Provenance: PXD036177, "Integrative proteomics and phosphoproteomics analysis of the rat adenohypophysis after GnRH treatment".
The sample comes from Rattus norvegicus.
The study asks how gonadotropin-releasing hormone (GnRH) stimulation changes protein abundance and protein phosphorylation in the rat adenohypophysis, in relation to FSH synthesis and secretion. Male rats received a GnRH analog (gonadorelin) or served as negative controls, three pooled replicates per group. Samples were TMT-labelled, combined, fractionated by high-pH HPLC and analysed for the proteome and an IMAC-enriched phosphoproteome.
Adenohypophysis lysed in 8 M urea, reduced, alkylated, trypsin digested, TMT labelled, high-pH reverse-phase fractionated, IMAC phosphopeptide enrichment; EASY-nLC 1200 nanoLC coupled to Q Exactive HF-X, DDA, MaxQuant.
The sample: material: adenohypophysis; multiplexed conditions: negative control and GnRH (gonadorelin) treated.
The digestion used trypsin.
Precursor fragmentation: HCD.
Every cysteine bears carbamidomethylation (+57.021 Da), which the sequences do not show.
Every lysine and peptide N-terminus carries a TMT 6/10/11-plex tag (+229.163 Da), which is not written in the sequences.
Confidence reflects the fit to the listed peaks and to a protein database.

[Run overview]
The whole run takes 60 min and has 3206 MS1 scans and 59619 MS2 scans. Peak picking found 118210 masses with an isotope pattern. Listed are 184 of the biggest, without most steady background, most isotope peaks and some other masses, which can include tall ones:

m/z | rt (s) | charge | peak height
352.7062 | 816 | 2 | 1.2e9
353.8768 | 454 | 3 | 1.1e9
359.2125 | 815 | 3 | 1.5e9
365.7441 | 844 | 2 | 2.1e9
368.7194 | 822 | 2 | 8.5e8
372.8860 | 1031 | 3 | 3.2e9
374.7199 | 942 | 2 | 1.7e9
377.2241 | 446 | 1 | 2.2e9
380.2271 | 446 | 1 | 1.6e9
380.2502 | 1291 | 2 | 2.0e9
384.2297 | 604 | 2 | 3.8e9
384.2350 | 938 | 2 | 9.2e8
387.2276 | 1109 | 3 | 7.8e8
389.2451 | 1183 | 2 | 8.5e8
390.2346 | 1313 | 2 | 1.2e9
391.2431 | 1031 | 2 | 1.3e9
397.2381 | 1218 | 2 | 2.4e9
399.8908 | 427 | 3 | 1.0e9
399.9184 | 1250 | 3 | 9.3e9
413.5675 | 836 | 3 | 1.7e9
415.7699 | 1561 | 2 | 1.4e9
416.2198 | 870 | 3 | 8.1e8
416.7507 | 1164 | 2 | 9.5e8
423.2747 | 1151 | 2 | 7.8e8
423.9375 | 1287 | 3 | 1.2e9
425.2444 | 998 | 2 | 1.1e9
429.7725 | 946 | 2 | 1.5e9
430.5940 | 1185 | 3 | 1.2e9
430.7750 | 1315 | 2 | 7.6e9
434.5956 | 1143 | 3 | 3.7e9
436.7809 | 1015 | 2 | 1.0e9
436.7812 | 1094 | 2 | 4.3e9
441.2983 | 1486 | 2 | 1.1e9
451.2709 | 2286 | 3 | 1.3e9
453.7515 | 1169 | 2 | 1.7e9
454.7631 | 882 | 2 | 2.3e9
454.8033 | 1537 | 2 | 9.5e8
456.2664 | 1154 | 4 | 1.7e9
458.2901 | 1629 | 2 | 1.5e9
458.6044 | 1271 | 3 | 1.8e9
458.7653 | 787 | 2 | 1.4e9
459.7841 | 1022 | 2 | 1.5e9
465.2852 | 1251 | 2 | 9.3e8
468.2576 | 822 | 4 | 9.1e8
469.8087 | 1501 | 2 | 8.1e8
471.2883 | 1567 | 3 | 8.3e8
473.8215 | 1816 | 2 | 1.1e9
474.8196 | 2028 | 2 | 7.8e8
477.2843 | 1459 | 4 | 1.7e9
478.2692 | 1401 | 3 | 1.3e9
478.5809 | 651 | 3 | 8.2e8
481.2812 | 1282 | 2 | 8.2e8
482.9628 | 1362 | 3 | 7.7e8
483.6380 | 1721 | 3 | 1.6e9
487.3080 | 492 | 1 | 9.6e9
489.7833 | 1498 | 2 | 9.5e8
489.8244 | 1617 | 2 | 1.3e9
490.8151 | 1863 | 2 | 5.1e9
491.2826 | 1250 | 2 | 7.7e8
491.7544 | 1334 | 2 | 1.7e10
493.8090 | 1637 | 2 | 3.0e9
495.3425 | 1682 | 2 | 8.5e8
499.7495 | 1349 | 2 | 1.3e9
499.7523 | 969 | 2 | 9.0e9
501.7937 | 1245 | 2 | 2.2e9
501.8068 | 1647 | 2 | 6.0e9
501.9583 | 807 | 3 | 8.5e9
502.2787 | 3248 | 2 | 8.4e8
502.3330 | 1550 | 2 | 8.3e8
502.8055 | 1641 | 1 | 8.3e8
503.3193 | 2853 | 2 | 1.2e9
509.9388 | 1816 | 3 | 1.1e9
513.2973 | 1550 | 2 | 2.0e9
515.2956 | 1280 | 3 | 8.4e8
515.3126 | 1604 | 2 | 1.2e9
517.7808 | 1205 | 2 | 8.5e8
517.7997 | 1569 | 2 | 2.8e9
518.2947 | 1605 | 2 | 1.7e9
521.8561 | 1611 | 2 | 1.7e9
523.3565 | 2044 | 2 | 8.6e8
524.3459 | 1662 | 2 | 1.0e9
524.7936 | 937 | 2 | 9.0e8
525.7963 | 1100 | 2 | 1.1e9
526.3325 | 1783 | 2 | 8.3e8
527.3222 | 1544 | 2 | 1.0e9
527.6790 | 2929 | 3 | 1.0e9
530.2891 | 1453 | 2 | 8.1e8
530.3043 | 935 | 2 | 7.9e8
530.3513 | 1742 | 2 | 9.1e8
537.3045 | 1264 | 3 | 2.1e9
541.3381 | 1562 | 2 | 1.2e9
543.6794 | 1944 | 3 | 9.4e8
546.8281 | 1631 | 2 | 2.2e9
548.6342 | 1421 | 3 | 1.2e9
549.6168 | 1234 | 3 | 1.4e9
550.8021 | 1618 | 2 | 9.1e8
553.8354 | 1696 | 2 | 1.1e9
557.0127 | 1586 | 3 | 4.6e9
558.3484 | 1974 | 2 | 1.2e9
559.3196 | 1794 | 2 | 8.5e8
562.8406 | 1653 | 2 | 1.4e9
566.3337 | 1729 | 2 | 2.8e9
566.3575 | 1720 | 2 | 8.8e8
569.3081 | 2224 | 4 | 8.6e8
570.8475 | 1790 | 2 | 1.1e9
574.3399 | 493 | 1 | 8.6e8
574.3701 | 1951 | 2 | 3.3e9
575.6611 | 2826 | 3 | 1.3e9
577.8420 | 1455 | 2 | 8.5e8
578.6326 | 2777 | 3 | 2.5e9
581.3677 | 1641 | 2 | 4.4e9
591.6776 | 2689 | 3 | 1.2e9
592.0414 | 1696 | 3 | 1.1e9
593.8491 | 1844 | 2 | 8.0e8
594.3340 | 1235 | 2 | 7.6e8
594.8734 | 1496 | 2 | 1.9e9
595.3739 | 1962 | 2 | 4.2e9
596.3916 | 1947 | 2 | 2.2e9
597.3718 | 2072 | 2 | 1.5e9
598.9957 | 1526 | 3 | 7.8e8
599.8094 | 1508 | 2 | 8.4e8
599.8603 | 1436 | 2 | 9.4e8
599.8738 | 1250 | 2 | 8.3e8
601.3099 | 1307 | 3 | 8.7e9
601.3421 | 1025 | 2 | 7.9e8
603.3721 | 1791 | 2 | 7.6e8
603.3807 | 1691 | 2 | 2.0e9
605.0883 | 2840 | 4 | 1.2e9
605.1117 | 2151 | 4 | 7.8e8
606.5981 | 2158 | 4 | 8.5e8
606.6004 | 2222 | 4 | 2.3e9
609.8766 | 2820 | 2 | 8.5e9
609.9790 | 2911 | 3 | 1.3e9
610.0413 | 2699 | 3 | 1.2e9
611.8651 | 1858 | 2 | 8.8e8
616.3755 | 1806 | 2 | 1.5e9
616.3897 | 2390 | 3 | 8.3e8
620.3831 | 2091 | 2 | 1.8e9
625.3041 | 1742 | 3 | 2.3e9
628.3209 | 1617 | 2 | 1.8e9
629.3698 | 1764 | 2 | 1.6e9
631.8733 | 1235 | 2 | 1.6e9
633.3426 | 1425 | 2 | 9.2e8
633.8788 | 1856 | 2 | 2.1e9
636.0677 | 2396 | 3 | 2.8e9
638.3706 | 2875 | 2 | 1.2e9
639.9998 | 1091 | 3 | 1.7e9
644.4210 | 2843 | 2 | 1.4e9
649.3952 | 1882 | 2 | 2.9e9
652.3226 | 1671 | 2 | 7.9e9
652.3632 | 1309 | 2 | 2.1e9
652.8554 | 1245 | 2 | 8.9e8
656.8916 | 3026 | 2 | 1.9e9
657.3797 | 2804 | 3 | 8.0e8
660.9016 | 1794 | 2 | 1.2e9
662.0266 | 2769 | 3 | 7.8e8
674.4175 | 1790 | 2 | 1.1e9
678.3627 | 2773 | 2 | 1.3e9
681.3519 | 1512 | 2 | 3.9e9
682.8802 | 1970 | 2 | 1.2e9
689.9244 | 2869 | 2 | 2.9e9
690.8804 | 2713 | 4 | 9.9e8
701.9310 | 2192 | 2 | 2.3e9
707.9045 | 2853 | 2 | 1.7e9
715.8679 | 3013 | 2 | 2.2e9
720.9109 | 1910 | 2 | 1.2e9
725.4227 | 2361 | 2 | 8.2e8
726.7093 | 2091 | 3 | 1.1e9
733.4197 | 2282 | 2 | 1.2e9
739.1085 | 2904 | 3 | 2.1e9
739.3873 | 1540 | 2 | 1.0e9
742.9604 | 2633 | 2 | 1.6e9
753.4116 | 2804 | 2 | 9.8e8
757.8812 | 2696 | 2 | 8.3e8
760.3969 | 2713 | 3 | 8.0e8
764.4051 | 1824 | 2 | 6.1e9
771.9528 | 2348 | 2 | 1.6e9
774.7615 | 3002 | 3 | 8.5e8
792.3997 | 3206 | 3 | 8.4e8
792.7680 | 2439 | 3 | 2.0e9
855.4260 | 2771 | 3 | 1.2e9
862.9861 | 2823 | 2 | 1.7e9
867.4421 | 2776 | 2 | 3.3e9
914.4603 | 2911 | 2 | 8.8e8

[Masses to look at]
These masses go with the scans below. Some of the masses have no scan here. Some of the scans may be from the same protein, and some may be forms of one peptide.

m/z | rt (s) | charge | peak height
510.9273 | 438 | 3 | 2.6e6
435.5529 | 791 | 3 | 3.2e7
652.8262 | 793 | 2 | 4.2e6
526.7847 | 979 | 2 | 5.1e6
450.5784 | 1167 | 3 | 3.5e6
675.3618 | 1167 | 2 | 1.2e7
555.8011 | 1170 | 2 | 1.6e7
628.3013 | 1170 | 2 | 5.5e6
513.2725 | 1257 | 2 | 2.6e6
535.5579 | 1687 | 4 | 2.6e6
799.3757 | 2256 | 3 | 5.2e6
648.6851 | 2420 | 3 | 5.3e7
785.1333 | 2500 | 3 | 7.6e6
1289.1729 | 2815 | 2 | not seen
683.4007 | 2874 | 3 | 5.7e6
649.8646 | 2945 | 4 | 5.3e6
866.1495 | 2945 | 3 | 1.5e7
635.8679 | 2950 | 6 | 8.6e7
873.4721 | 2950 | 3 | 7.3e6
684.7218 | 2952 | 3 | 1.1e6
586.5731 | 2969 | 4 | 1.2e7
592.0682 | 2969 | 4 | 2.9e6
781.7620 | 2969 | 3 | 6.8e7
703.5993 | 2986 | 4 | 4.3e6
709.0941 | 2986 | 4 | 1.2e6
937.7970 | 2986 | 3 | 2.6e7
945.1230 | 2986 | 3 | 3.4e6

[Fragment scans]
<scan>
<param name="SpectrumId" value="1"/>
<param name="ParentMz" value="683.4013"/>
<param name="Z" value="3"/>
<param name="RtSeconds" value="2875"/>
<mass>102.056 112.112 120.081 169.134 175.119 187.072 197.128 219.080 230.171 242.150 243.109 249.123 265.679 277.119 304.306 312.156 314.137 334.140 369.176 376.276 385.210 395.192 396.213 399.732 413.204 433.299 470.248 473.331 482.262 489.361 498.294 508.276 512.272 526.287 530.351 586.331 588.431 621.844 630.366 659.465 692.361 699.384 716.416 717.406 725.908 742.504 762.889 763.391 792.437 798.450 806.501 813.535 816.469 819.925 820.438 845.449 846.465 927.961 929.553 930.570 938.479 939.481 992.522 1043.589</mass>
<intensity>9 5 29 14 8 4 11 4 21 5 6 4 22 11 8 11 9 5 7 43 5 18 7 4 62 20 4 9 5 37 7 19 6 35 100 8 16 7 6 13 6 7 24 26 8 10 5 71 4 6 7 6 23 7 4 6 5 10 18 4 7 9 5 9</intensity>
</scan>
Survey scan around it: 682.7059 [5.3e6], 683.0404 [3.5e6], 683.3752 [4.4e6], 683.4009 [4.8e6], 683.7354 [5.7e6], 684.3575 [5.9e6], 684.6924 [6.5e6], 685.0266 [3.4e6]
Best candidate: TEGLSVLNQAM[Oxidation]AVIK (confidence 99%)
Source protein: Eukaryotic translation initiation factor 2 subunit 1 (Eif2s1, P68101)
What each peak is:
ion	m/z
y1	376.276
y2	489.361
b5	717.406
b6	816.469
intact tag	230.171
b7	929.553
y3	588.431
y4	659.465
y5-64	742.504
E immonium	102.056
b8	1043.589
b5-18	699.384
y5	806.501
b6-18	798.450
b4	630.366

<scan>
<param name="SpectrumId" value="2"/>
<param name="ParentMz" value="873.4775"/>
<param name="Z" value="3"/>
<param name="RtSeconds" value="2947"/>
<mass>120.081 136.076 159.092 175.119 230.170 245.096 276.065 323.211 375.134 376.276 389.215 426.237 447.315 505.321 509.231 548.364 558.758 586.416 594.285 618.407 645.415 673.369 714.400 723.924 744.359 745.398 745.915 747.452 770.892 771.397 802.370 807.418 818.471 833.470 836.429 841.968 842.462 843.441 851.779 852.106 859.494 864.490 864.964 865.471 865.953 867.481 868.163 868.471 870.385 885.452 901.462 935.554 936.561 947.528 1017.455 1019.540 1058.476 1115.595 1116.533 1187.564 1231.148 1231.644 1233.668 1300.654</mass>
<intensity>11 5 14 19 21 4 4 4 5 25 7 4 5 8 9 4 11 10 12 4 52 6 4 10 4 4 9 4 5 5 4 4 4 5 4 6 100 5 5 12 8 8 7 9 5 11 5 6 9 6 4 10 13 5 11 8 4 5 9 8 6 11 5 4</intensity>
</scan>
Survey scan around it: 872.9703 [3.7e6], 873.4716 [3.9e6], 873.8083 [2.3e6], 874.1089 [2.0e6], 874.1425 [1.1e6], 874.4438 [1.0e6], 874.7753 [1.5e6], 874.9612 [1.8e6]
Best candidate: EVSQPDWTPPPEVTLTLTK + a sodium ion in place of a proton (+21.982 Da) (site open) (confidence 20%) or RAEDQELESLSAIEAELEK (confidence 20%) or another sequence or form (confidence 60%)
The evidence is split between these peptides.
Source protein: Protein disulfide-isomerase A4 (Pdia4, P38659), if the peptide is right
What each peak is, taking the likeliest candidate:
ion	m/z
y1	376.276
intact tag	230.170
W immonium	159.092
y13^2+	867.481
y11^2+	723.924
b6	885.452
b4	673.369

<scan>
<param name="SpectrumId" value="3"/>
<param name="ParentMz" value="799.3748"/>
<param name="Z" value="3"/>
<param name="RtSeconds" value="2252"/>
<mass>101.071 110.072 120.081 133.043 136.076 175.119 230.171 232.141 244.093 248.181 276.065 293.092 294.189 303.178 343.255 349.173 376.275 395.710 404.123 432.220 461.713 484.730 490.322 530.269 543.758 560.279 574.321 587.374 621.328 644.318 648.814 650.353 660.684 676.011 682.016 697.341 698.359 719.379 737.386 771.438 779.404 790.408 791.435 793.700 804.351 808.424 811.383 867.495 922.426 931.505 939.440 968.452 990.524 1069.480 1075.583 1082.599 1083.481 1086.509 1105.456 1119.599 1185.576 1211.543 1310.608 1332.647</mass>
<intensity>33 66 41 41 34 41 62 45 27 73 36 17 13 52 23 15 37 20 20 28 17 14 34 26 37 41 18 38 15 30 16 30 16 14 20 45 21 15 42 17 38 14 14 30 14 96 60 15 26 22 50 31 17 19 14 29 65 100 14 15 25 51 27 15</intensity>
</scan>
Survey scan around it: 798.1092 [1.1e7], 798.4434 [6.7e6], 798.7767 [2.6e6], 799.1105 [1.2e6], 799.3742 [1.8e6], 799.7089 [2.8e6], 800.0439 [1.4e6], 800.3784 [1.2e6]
Best candidate: LFCSACDQVFQNHQEQR (confidence 99%)
Source protein: tRNA endonuclease ANKZF1 (Ankzf1, Q66H85)
What each peak is:
ion	m/z
y8	1086.509
b5	808.424
H immonium	110.072
b7	1083.481
intact tag	230.171
y6	811.383
y2	303.178
b8	1211.543
y7	939.440
y5	697.341
b4	737.386
y4	560.279
y1	175.119
C(cam) immonium	133.043
F immonium	120.081
y8^2+	543.758
int. CD	276.065
b2	490.322
Q immonium	101.071
b6	968.452
b3	650.353
precursor-17^3+	793.700
y3	432.220
b9	1310.608
int. DQ	244.093
y9	1185.576
b1	343.255
int. CDQ	404.123
y8-17	1069.480
y7-17^2+	461.713
y10-17^2+	648.814
b4-18	719.379
y5^2+	349.173
b5-18	790.408

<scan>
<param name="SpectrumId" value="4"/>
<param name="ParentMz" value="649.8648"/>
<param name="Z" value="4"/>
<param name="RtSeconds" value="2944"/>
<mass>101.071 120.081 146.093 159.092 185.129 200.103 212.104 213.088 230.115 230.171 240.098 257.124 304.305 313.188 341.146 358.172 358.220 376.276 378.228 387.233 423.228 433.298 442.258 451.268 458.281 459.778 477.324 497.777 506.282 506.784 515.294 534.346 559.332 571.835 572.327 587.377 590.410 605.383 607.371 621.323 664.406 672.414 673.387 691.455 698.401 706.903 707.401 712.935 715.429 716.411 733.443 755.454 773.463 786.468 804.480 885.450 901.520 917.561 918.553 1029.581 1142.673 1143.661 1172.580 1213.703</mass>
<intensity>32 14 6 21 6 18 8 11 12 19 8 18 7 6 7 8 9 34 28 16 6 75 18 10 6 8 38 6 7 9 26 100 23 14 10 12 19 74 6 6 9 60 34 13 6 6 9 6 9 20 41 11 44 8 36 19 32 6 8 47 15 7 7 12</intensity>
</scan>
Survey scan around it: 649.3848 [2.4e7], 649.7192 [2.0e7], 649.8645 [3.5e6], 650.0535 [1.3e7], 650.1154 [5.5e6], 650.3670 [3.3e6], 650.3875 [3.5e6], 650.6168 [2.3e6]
Best candidate: EVSQPDWTPPPEVTLTLTK (confidence 90%)
Source protein: Protein disulfide-isomerase A4 (Pdia4, P38659)
What each peak is:
ion	m/z
y2	477.324
y1	376.276
Q immonium	101.071
W immonium	159.092
b6	885.450
intact tag	230.171
y3	590.410
y4	691.455
y10^2+	664.406
b8	1172.580
y11^2+	712.935
b2	458.281
y9-17^2+	607.371

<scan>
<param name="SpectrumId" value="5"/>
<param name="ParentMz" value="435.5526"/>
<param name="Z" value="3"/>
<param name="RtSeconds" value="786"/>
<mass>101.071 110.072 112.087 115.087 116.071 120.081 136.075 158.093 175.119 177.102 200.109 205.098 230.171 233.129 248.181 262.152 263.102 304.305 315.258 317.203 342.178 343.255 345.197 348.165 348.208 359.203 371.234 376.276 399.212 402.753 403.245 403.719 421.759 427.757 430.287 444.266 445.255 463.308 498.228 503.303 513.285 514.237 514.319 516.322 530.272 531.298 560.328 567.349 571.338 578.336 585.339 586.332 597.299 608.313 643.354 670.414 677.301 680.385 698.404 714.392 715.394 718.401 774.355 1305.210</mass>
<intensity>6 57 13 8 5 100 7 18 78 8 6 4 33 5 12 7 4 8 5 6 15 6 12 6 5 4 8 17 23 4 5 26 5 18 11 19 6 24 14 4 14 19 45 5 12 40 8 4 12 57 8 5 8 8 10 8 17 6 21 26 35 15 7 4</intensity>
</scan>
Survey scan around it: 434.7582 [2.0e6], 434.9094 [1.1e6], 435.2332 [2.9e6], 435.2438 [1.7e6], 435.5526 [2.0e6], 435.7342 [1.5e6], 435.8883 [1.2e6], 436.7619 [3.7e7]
Best candidate: DVSPYDHSR (confidence 99%)
Source protein: Tyrosine-protein phosphatase non-receptor type 2 (Ptpn2, P35233)
What each peak is:
ion	m/z
y1	175.119
H immonium	110.072
b3	531.298
intact tag	230.171
y3	399.212
y4	514.237
b2	444.266
y1-17	158.093
y5	677.301
b3-18	513.285
R-17 immonium	112.087
b1	345.197
y2	262.152
Y immonium	136.075
y6	774.355
y3^2+	200.109
a1	317.203
a3	503.303

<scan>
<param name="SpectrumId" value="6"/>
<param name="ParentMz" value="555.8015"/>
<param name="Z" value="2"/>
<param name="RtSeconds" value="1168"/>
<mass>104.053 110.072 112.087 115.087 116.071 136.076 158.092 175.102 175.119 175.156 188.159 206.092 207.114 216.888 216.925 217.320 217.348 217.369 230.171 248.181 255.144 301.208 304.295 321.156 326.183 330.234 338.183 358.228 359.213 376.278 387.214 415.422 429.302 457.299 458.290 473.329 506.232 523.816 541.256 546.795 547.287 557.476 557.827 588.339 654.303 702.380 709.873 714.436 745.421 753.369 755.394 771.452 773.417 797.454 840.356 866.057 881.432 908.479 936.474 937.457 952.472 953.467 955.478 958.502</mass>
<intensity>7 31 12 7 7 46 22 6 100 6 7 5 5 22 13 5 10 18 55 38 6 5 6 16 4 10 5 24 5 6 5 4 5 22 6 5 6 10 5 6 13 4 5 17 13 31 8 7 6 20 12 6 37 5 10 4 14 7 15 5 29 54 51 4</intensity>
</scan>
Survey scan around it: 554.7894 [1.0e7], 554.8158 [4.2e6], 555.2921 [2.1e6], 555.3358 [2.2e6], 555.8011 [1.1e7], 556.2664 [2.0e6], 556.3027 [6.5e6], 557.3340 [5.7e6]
Best candidate: QVMNAYR (confidence 99%)
Source protein: BOS complex subunit NCLN (Ncln, Q5XIA1)
What each peak is:
ion	m/z
y1	175.119
intact tag	230.171
Y immonium	136.076
b5	773.417
b4	702.380
b1	358.228
y1-17	158.092
b2	457.299
y6	753.369
b3	588.339
y2-17	321.156
b6	936.474
y5	654.303
precursor-17^2+	547.287
R-17 immonium	112.087
a1	330.234
M immonium	104.053
a5	745.421
precursor-18^2+	546.795
y4-17	506.232
a2	429.302
y2	338.183

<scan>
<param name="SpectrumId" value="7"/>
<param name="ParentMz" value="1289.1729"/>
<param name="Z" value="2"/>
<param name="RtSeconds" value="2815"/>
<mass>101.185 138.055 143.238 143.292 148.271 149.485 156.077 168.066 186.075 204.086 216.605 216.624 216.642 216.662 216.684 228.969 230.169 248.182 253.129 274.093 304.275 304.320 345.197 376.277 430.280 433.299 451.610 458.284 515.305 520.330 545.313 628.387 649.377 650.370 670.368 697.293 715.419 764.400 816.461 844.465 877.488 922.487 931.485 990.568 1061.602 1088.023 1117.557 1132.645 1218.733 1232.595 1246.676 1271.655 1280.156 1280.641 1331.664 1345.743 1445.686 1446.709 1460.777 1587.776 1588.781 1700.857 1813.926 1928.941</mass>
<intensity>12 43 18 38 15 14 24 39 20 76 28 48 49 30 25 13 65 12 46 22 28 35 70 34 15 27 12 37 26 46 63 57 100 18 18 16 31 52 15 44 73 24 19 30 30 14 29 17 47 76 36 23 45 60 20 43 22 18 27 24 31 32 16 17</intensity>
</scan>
Best candidate: DLGLSESGEDVNAAILDESGK (confidence 99%)
Source protein: Protein disulfide-isomerase A4 (Pdia4, P38659)
What each peak is:
ion	m/z
y4	649.377
b10	1232.595
y6	877.488
b1	345.197
intact tag	230.169
precursor-17^2+	1280.641
b4	628.387
y5	764.400
y3	520.330
precursor-18^2+	1280.156
b6	844.465
y11	1345.743
b2	458.284
y10	1246.676
y1	376.277
b15	1700.857
b14 M+1	1588.781
b5	715.419
y7	990.568
y8	1061.602
b9	1117.557
y12	1460.777
y2	433.299
b3	515.305
b14	1587.776
b12	1445.686
b11	1331.664
b7	931.485
b17	1928.941
y9	1132.645
b16	1813.926
a2	430.280

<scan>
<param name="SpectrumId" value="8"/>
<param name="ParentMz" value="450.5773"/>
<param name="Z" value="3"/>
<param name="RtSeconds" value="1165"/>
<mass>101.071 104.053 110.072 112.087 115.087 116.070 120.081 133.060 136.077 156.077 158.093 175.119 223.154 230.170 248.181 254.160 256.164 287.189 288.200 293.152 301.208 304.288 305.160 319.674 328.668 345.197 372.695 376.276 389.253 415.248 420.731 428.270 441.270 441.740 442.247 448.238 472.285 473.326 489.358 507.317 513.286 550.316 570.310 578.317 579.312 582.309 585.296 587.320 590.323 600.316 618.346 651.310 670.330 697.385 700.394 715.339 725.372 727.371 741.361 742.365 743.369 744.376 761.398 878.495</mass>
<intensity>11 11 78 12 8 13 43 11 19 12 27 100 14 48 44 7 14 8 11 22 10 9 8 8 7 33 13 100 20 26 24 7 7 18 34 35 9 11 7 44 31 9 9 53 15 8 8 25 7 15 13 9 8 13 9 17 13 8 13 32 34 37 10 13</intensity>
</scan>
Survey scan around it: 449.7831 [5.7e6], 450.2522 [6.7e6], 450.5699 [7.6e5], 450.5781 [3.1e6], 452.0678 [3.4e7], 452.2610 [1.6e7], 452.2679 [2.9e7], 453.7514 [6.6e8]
Best candidate: DPASDQMK (confidence 99%)
Source protein: Catalase (Cat, P04762)
What each peak is:
ion	m/z
y1	376.276
intact tag	230.170
y2	507.317
b2	442.247
b1	345.197
b3	513.286
b5	715.339
b4	600.316
y3-17	618.346
Q immonium	101.071
M immonium	104.053
b4-18	582.309
y2^2+	254.160

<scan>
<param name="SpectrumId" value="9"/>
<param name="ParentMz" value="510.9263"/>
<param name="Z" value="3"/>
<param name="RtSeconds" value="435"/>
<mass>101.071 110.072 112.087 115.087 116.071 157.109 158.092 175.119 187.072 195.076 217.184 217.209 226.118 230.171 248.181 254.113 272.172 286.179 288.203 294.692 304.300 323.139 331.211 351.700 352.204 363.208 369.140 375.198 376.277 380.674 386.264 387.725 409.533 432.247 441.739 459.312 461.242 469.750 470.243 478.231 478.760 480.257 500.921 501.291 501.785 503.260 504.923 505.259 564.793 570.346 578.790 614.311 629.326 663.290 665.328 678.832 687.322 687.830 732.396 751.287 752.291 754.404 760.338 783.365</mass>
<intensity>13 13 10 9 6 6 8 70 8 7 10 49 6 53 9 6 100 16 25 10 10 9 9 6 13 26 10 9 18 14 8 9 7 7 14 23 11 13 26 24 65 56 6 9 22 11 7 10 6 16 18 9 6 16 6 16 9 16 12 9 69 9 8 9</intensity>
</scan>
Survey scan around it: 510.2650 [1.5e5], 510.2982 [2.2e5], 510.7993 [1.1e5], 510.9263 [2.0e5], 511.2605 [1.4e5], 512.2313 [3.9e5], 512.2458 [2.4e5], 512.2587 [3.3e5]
Best candidate: RPSSGGPCQAER (confidence 99%)
Source protein: Neurexin-2 (Nrxn2, Q63374)
What each peak is:
ion	m/z
y1	175.119
intact tag	230.171
b9^2+	578.790
y5	663.290
b11^2+	678.832
y6^2+	380.674
Q immonium	101.071
y4	503.260
precursor-17^3+	505.259
R-17 immonium	112.087
y3	375.198
b6-17	754.404
b10^2+	614.311
y5-18^2+	323.139
y1-17	158.092
y6	760.338
precursor-18^3+	504.923
y1-18	157.109

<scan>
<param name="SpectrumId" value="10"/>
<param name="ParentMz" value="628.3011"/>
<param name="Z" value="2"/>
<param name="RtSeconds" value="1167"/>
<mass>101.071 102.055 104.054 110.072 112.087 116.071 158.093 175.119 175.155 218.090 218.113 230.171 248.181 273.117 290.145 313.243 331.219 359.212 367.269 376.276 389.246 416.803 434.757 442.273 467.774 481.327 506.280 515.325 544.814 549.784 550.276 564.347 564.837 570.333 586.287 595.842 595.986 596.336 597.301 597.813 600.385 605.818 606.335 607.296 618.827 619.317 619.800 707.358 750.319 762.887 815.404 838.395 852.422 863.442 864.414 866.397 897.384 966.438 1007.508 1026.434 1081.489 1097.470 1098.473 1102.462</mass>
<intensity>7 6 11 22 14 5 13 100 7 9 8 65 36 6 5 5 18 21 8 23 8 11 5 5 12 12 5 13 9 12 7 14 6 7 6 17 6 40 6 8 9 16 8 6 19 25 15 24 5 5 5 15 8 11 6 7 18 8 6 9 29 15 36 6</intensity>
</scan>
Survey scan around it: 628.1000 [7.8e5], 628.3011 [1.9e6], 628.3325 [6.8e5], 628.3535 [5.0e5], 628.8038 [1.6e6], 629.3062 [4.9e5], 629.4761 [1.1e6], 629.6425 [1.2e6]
Best candidate: EFNSMQDR (confidence 99%)
Source protein: Armadillo-like helical domain containing 4 (Armh4, D3ZYI3)
What each peak is:
ion	m/z
y1	175.119
intact tag	230.171
b7	1081.489
b4	707.358
b1	359.212
y7	897.384
a1	331.219
b5	838.395
R-17 immonium	112.087
y1-17	158.093
M immonium	104.054
Q immonium	101.071
y2-17	273.117
E immonium	102.055
y2	290.145
y6	750.319
b2	506.280

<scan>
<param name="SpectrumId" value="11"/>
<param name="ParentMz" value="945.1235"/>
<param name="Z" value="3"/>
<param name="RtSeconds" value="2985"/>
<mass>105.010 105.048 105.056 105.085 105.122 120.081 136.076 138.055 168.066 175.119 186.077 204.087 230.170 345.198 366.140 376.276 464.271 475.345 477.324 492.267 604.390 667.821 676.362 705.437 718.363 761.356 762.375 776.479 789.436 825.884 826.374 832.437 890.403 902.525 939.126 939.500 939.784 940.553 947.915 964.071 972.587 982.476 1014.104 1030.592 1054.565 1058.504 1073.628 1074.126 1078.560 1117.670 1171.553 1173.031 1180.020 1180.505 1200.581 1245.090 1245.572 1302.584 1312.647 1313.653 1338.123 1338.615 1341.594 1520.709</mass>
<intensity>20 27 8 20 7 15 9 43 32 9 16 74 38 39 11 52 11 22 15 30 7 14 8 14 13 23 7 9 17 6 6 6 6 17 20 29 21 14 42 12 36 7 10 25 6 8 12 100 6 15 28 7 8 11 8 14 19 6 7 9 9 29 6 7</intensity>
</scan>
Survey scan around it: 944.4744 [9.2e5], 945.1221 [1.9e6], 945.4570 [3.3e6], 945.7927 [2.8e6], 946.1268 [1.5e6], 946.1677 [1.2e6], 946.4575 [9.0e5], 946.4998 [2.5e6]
Best candidate: DFPEYTFAIADEEDYATEVK and a sodium ion in place of a proton (+21.982 Da), position not fixed by the fragments (confidence 90%)
Source protein: Protein disulfide-isomerase A4 (Pdia4, P38659)
What each peak is:
ion	m/z
y1	376.276
b1	345.198
intact tag	230.170
b2	492.267
y18^2+	1171.553
y2	475.345
precursor-18^3+	939.126
F immonium	120.081
y9^2+	667.821
y19^2+	1245.090
y4	705.437
b4	718.363
a2	464.271
y5	776.479
Y immonium	136.076
b8	1200.581
y16^2+	1058.504
b6	982.476
y3	604.390
y11	1520.709
y7	1054.565

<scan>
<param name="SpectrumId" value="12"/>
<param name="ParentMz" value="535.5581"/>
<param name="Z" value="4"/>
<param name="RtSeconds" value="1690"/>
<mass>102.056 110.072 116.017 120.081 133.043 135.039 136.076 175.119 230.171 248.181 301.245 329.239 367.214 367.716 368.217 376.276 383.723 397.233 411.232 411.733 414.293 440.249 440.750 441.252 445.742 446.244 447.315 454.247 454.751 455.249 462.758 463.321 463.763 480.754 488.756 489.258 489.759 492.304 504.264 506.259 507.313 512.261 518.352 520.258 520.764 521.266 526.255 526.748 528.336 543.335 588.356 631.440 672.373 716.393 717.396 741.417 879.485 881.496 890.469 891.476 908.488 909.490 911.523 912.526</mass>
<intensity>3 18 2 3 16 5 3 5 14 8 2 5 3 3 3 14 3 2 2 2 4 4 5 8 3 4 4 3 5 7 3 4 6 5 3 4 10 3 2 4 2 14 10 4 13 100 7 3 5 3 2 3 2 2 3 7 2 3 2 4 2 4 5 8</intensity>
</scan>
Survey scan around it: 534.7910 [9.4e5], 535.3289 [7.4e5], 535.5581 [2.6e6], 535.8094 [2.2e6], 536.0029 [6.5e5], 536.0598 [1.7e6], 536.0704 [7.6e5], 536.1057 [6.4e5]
Best candidate: NAIHTYVQAGSHIAAK (confidence 90%)
Source protein: Catalase (Cat, P04762)
What each peak is:
ion	m/z
H immonium	110.072
intact tag	230.171
y1	376.276
y3	518.352
b3	528.336
y2	447.315
Y immonium	136.076
y4	631.440
y8^2+	492.304
b5^2+	383.723

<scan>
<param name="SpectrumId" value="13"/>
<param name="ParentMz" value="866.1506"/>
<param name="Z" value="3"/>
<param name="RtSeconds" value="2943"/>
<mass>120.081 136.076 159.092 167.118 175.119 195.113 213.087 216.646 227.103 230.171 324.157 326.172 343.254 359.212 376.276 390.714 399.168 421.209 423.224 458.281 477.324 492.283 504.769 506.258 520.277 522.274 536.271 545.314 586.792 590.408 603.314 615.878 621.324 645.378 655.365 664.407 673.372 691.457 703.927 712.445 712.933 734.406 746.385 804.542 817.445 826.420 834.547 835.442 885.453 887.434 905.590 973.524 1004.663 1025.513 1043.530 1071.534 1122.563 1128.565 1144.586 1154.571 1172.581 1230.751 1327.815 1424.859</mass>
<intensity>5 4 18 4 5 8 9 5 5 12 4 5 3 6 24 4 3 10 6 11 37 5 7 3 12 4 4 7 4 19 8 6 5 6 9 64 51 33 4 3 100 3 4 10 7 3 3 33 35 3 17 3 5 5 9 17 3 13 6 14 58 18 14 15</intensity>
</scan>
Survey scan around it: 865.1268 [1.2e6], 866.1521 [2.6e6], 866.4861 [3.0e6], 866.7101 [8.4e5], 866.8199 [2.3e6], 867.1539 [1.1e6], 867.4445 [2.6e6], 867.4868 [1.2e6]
Same neutral mass as scan 4, in a different charge state and at about the same time. Recurring here: scan 4's b6, b8, y1, y2, y3, y4, y10^2+ and y11^2+.
Best candidate: EVSQPDWTPPPEVTLTLTK (confidence 99%)
Source protein: Protein disulfide-isomerase A4 (Pdia4, P38659)
What each peak is:
ion	m/z
y11^2+	712.933
y10^2+	664.407
b8	1172.581
b4	673.372
y2	477.324
b6	885.453
y4	691.457
y1	376.276
y3	590.408
y9	1230.751
W immonium	159.092
y6	905.590
b7	1071.534
y11	1424.859
y10	1327.815
b8-18	1154.571
int. PPPEV	520.277
intact tag	230.171
b2	458.281
int. PPPE	421.209
y5	804.542
int. PD	213.087
b4-18	655.365
int. PP	195.113
b3	545.314
a4	645.378
y9^2+	615.878
int. PPEV	423.224
b1	359.212
a8	1144.586
int. PPPEVT	621.324
y7	1004.663
int. PE	227.103
int. PEV	326.172
y11-18^2+	703.927
int. PP-28	167.118
int. PPE	324.157
int. PDW	399.168

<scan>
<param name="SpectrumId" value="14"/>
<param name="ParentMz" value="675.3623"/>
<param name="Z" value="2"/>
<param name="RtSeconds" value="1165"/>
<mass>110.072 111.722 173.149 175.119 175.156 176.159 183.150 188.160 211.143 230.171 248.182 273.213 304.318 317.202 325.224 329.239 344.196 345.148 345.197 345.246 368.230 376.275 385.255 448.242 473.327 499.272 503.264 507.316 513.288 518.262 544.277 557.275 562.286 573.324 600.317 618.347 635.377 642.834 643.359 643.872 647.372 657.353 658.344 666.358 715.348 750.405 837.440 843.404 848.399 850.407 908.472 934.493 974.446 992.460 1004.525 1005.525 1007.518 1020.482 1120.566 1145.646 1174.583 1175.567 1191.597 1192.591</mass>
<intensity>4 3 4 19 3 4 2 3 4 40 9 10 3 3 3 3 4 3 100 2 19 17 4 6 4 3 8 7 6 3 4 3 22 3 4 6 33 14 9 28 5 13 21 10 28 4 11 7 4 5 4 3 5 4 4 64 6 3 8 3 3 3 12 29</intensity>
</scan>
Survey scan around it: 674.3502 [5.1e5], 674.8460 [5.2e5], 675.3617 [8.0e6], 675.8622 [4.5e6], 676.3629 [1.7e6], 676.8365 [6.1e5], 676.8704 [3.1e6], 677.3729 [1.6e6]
The same neutral mass as scan 8, in a different charge state and at about the same time. Recurring here: scan 8's b1, b3, b4, b5, y1 and y2.
Best candidate: DPASDQMK (confidence 99%)
Source protein: Catalase (Cat, P04762)
What each peak is:
ion	m/z
b1	345.197
y7	1005.525
intact tag	230.171
y3	635.377
b5	715.348
y1	376.275
y5	837.440
precursor-18^2+	666.358
y7^2+	503.264
b6	843.404
y2	507.316
b3	513.288
y3-17	618.347
b7	974.446
b4	600.317
y4	750.405
y6	908.472
a1	317.202

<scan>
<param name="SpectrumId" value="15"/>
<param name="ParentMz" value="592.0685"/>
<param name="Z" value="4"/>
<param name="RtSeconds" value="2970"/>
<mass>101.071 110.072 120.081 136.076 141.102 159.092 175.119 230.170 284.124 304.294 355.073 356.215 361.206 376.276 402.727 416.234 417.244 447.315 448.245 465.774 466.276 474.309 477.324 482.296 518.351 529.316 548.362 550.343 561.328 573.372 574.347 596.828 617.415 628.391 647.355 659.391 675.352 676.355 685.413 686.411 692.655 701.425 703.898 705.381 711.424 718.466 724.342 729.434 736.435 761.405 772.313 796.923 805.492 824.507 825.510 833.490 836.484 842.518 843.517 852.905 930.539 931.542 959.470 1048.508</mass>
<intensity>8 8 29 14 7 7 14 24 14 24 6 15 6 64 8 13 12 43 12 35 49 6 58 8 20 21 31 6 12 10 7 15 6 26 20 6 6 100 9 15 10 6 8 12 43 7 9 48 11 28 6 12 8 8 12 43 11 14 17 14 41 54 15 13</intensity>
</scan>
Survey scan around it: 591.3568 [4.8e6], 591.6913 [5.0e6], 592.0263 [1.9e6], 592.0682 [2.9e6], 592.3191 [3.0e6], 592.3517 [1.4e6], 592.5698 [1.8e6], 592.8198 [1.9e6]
Best candidate: MSLDPADLTHDISGLTAK with a sodium ion in place of a proton (+21.982 Da) (unlocalised) (confidence 90%)
Source protein: Neudesin (Nenf, Q6IUR5)
What each peak is:
ion	m/z
b4	676.355
y1	376.276
y2	447.315
y3	548.362
y12^2+	761.405
intact tag	230.170
y10^2+	647.355
y9^2+	596.828
b7	959.470
int. DPA	284.124
b14^2+	852.905
b2	448.245
b3	561.328
y13^2+	796.923
b11^2+	724.342
H immonium	110.072
y11^2+	703.898
y6	805.492
y5	718.466
b1	361.206

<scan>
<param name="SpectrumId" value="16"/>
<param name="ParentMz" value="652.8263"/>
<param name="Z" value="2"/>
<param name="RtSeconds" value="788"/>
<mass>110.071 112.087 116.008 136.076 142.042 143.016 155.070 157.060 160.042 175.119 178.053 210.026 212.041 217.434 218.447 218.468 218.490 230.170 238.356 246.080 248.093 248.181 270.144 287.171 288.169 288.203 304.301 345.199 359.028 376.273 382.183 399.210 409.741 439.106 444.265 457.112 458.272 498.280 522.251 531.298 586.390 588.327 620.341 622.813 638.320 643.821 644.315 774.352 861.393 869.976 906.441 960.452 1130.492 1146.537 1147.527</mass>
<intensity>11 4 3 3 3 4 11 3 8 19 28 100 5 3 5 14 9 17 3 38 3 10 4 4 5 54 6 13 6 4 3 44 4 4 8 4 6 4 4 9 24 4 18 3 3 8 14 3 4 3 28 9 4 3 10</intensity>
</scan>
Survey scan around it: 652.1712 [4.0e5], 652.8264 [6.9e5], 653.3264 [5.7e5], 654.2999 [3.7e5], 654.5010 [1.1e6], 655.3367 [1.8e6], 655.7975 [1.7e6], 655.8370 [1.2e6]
Same neutral mass as scan 5, in a different charge state and at about the same time. The peaks in common include scan 5's b1, b2, b3, y1, y3 and y6.
Best candidate: DVSPYDHSR (confidence 99%)
Source protein: Tyrosine-protein phosphatase non-receptor type 2 (Ptpn2, P35233)
What each peak is:
ion	m/z
y3	399.210
b6	906.441
y1	175.119
intact tag	230.170
precursor-17^2+	644.315
b1	345.199
H immonium	110.071
b3	531.298
y8	960.452
precursor-18^2+	643.821
b2	444.265
R-17 immonium	112.087
b7^2+	522.251
y7	861.393
Y immonium	136.076
y6	774.352
y3-17	382.183

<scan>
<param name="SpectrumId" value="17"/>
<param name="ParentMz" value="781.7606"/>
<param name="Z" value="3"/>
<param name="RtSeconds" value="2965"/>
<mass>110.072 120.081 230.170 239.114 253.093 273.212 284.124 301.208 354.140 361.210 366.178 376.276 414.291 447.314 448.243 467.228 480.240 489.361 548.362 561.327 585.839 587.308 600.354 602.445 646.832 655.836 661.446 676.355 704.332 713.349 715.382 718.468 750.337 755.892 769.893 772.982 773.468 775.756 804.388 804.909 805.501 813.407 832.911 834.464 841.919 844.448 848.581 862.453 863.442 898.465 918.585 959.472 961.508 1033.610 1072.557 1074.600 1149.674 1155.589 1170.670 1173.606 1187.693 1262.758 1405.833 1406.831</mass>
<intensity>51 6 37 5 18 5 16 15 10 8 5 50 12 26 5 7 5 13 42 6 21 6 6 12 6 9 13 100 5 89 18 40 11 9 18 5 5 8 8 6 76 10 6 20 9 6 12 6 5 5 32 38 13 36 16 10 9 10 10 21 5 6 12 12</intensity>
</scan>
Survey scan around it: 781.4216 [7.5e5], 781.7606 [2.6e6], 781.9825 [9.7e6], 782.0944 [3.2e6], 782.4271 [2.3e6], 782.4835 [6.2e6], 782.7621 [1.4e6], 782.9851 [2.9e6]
Against scan 15, this peptide measures about 21.98 Da lighter. The peaks in common include that scan's b3, b4, b7, y1, y2, y3, y5 and y6. Shifted by that mass, divided by the ion's charge: that scan's b11^2+ to 713.349, b14^2+ to 841.919, y9^2+ to 585.839.
Best candidate: MSLDPADLTHDISGLTAK (confidence 99%)
Source protein: Neudesin (Nenf, Q6IUR5)
What each peak is:
ion	m/z
b4	676.355
b11^2+	713.349
y6	805.501
H immonium	110.072
y1	376.276
y3	548.362
y5	718.468
b7	959.472
intact tag	230.170
y8	1033.610
y7	918.585
y2	447.314
y9^2+	585.839
b9	1173.606
y14^2+	834.464
b12^2+	769.893
int. HD	253.093
int. DPA	284.124
b8	1072.557
y4	661.446
b13^2+	813.407
b9-18	1155.589
int. THD	354.140
y9	1170.670
b14^2+	841.919
b10^2+	655.836
precursor-18^3+	775.756
b1	361.210
int. DLTH	467.228
b6	844.448
b10-18^2+	646.832
b3	561.327
b14-18^2+	832.911
int. HDI	366.178
b15^2+	898.465
int. TH	239.114
b2	448.243

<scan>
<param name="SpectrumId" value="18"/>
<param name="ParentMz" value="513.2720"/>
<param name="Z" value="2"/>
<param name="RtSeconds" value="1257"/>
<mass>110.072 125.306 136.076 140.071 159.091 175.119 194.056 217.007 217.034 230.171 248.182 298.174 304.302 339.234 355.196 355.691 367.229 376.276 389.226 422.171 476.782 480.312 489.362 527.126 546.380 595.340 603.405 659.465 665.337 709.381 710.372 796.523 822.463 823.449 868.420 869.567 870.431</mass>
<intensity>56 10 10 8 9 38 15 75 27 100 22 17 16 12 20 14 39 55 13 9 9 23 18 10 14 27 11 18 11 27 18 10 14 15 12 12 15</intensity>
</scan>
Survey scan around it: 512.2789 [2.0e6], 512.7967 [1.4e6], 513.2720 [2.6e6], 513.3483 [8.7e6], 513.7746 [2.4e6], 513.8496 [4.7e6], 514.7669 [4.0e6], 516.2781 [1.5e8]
Best candidate: not identified

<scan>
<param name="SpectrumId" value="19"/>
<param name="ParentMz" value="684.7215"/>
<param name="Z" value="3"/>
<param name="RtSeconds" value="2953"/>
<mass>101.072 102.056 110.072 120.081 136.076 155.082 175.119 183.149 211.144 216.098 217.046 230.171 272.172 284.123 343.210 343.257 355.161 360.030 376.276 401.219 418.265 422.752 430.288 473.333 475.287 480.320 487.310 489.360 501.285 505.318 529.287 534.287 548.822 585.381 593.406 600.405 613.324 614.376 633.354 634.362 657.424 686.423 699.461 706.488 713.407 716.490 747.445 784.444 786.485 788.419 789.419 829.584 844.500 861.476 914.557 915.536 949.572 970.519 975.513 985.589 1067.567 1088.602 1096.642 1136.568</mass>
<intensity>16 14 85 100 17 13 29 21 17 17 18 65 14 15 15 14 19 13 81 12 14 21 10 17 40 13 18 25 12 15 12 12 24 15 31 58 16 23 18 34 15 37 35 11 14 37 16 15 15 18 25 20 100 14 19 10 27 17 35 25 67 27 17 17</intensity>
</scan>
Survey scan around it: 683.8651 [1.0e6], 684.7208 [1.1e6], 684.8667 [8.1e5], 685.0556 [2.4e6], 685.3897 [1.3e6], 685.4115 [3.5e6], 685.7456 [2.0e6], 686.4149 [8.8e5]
Best candidate: GLSLVSQAPGEALAWAPR (confidence 98%)
Source protein: tRNA endonuclease ANKZF1 (Ankzf1, Q66H85)
What each peak is:
ion	m/z
y10	1067.567
intact tag	230.171
b5	699.461
y1	175.119
b8	985.589
b7	914.557
b3	487.310
y9	970.519
Q immonium	101.072
y7	784.444
y3	343.210
b6	786.485
E immonium	102.056
y6	713.407
y2	272.172
y4	529.287
y10^2+	534.287
Apparently also in the isolation window: HLIIENFIPLEEK (3+, m/z 685.08): y1 376.276, y2 505.318, y3 634.362, b4 706.488, y4 747.445, y5 844.500, b6 949.572, b7 1096.642

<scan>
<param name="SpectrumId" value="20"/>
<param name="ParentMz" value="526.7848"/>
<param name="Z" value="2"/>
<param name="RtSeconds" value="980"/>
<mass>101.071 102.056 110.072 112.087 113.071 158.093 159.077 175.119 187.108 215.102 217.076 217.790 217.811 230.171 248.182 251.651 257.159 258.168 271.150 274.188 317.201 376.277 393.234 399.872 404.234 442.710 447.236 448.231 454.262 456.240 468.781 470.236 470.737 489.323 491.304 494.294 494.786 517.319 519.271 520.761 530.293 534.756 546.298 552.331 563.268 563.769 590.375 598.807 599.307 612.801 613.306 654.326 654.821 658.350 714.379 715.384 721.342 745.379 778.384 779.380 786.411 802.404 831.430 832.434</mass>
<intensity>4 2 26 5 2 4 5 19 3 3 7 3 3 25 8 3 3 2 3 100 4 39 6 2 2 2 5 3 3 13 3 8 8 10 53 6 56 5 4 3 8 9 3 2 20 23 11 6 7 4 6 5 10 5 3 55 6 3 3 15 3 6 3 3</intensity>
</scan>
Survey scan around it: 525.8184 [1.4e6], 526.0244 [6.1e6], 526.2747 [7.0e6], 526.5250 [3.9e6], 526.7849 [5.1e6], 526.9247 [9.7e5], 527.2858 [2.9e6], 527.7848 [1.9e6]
Best candidate: SSIM[Oxidation]DVR (confidence 98%)
Source protein: BOS complex subunit NCLN (Ncln, Q5XIA1)
What each peak is:
ion	m/z
y2	274.188
precursor-64^2+	494.786
b5-64	715.384
intact tag	230.171
y1	175.119
b5	779.380
a3	489.323
b3	517.319
R-17 immonium	112.087
y1-17	158.093
b1	317.201
y2-17	257.159
b2	404.234

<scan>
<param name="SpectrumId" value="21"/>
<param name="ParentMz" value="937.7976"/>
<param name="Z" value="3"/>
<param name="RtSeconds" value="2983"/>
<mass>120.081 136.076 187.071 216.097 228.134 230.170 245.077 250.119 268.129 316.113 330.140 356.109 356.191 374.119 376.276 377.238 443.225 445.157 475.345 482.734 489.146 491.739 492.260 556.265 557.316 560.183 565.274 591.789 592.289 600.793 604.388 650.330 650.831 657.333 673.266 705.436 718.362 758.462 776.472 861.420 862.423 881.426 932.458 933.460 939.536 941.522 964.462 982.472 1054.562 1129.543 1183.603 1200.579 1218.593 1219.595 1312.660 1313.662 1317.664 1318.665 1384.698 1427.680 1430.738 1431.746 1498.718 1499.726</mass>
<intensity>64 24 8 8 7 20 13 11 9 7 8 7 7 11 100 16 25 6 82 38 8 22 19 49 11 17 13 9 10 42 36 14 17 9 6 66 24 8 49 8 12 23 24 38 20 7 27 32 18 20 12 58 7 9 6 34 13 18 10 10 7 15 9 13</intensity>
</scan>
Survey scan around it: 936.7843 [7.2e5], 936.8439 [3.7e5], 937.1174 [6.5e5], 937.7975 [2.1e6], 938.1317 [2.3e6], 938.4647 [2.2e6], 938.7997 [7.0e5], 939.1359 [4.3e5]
Against scan 11, the neutral mass is about 21.98 Da lighter. The peaks in common include that scan's b6, b8, y1, y2, y3, y4, y5 and y7. Moved by the same mass: scan 11's y11 to 1498.718.
Best candidate: DFPEYTFAIADEEDYATEVK (confidence 98%)
Source protein: Protein disulfide-isomerase A4 (Pdia4, P38659)
What each peak is:
ion	m/z
y1	376.276
y2	475.345
y4	705.436
F immonium	120.081
b8	1200.579
y5	776.472
y3	604.388
b9	1313.662
b6	982.472
b6-18	964.462
b4	718.362
Y immonium	136.076
b5	881.426
b7	1129.543
intact tag	230.170
y6	939.536
y7	1054.562
b11	1499.726
int. DE	245.077
y8	1183.603
int. DEE	374.119
b10	1384.698
y10	1427.680
y11	1498.718
int. DEED	489.146
y5-18	758.462
int. AD	187.071
int. ADE	316.113
int. DEE-18	356.109
int. ADEE	445.157
y9	1312.660

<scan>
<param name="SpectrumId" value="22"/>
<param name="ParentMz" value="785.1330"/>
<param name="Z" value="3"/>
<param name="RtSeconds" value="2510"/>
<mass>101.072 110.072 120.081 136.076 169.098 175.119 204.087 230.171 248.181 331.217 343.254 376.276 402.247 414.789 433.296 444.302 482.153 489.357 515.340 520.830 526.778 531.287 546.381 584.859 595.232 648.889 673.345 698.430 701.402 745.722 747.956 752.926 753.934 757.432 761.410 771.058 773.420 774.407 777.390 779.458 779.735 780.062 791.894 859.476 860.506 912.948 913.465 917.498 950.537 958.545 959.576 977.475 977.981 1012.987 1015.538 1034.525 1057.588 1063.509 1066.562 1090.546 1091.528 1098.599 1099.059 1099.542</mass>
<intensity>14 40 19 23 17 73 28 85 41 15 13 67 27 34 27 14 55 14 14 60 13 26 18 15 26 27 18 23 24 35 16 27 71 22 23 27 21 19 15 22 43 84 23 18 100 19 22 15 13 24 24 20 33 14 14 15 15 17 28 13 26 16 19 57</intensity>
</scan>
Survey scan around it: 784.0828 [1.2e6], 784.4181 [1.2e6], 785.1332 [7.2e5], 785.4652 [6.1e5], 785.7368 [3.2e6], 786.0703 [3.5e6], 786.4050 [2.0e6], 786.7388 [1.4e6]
Best candidate: KLQPDQQVVINCAIIR (confidence 90%)
Source protein: Vasodilator-stimulated phosphoprotein (Vasp, F7EWC1)
What each peak is:
ion	m/z
intact tag	230.171
y1	175.119
b5^2+	520.830
b3^2+	414.789
b7^2+	648.889
y8	958.545
precursor-17^3+	779.458
y7	859.476
b9^2+	747.956
b6^2+	584.859
Q immonium	101.072

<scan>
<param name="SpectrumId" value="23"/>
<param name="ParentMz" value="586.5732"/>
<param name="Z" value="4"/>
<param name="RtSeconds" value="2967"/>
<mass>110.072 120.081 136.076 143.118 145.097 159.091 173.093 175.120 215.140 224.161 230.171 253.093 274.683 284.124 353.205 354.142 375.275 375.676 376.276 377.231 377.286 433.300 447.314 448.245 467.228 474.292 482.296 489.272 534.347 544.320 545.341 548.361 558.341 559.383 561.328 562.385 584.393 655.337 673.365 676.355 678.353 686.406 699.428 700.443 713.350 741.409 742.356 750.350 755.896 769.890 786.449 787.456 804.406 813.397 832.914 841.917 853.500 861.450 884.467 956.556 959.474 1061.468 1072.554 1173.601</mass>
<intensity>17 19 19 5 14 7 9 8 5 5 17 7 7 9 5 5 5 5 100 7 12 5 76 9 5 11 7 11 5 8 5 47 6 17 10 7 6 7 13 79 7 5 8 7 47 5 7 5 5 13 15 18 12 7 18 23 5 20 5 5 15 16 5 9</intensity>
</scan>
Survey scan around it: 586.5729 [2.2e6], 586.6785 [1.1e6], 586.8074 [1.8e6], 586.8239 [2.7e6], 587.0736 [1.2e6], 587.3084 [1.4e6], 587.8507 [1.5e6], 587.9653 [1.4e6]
Same neutral mass as scan 17, in a different charge state and at about the same time. The peaks in common include that scan's b8, b9, b11^2+, b12^2+, b14^2+, y1, y2 and y3.
Best candidate: MSLDPADLTHDISGLTAK (confidence 99%)
Source protein: Neudesin (Nenf, Q6IUR5)
What each peak is:
ion	m/z
y1	376.276
b4	676.355
y2	447.314
y3	548.361
b11^2+	713.350
b14^2+	841.917
b14-18^2+	832.914
intact tag	230.171
H immonium	110.072
b7	959.474
int. TA-28	145.097
b12^2+	769.890
b13-18^2+	804.406
b3	561.328
int. DPA	284.124
b2	448.245
int. TA	173.093
b9	1173.601
int. HD	253.093
y3^2+	274.683
b8	1072.554
y12-18^2+	741.409
int. LT	215.140
y2^2+	224.161
int. THD	354.142
int. DLTH	467.228
Apparently also in the isolation window: VCPFAGILENGVVR (3+, m/z 587.33): y1 175.120, b2 489.272, y5 544.320, y6 673.365, y7 786.449, b6 861.450, y9 956.556

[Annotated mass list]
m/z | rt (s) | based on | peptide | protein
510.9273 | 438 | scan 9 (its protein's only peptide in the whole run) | RPSSGGPCQAER | Nrxn2 (rests on one peptide)
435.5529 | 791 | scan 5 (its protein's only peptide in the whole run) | DVSPYDHSR | Ptpn2 (rests on one peptide)
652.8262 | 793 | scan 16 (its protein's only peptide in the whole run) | DVSPYDHSR | Ptpn2 (rests on one peptide)
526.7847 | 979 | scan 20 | SSIM[Oxidation]DVR | Ncln
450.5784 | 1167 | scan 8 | DPASDQMK | Cat
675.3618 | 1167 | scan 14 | DPASDQMK | Cat
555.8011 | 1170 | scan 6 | QVMNAYR | Ncln
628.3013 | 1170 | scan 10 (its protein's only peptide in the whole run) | EFNSMQDR | Armh4 (rests on one peptide)
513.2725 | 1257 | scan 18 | not assigned | -
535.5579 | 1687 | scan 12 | NAIHTYVQAGSHIAAK | Cat
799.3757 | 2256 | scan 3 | LFCSACDQVFQNHQEQR | Ankzf1
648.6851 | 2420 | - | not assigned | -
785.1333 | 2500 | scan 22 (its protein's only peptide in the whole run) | KLQPDQQVVINCAIIR | Vasp (rests on one peptide)
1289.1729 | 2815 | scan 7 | DLGLSESGEDVNAAILDESGK | Pdia4
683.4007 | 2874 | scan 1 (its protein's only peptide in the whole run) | TEGLSVLNQAM[Oxidation]AVIK | Eif2s1 (rests on one peptide)
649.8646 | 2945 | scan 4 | EVSQPDWTPPPEVTLTLTK | Pdia4
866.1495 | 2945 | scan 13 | EVSQPDWTPPPEVTLTLTK | Pdia4
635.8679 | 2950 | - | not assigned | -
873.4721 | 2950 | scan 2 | EVSQPDWTPPPEVTLTLTK, carrying a sodium ion in place of a proton (+21.982 Da) at an undetermined site (only a guess) | Pdia4, if the peptide is right
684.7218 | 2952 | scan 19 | GLSLVSQAPGEALAWAPR | Ankzf1
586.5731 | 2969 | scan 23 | MSLDPADLTHDISGLTAK | Nenf
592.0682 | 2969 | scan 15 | MSLDPADLTHDISGLTAK, carrying a sodium ion in place of a proton (+21.982 Da) at an undetermined site | Nenf
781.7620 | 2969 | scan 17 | MSLDPADLTHDISGLTAK | Nenf
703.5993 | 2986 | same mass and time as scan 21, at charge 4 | DFPEYTFAIADEEDYATEVK | Pdia4
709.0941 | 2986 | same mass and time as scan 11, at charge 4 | DFPEYTFAIADEEDYATEVK and a sodium ion in place of a proton (+21.982 Da), position not fixed by the fragments | Pdia4
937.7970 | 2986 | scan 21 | DFPEYTFAIADEEDYATEVK | Pdia4
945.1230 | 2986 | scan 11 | DFPEYTFAIADEEDYATEVK and a sodium ion in place of a proton (+21.982 Da), position not fixed by the fragments | Pdia4

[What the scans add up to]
- Scans 3 and 19: 2 peptides of tRNA endonuclease ANKZF1 (Ankzf1, Q66H85). These scans cover residues 28-45 and 70-86 of its 722 residues.
- Scans 4, 7, 11, 13 and 21: 3 peptides of Protein disulfide-isomerase A4 (Pdia4, P38659). These scans cover residues 164-182 and 442-482 of its 643 residues. Scan 2 may belong here too.
- Scans 6 and 20: 2 peptides of BOS complex subunit NCLN (Ncln, Q5XIA1). These scans cover residues 397-403 and 512-518 of its 563 residues.
- Scans 8, 12 and 14: 2 peptides of Catalase (Cat, P04762). These scans cover residues 6-13 and 507-522 of its 527 residues.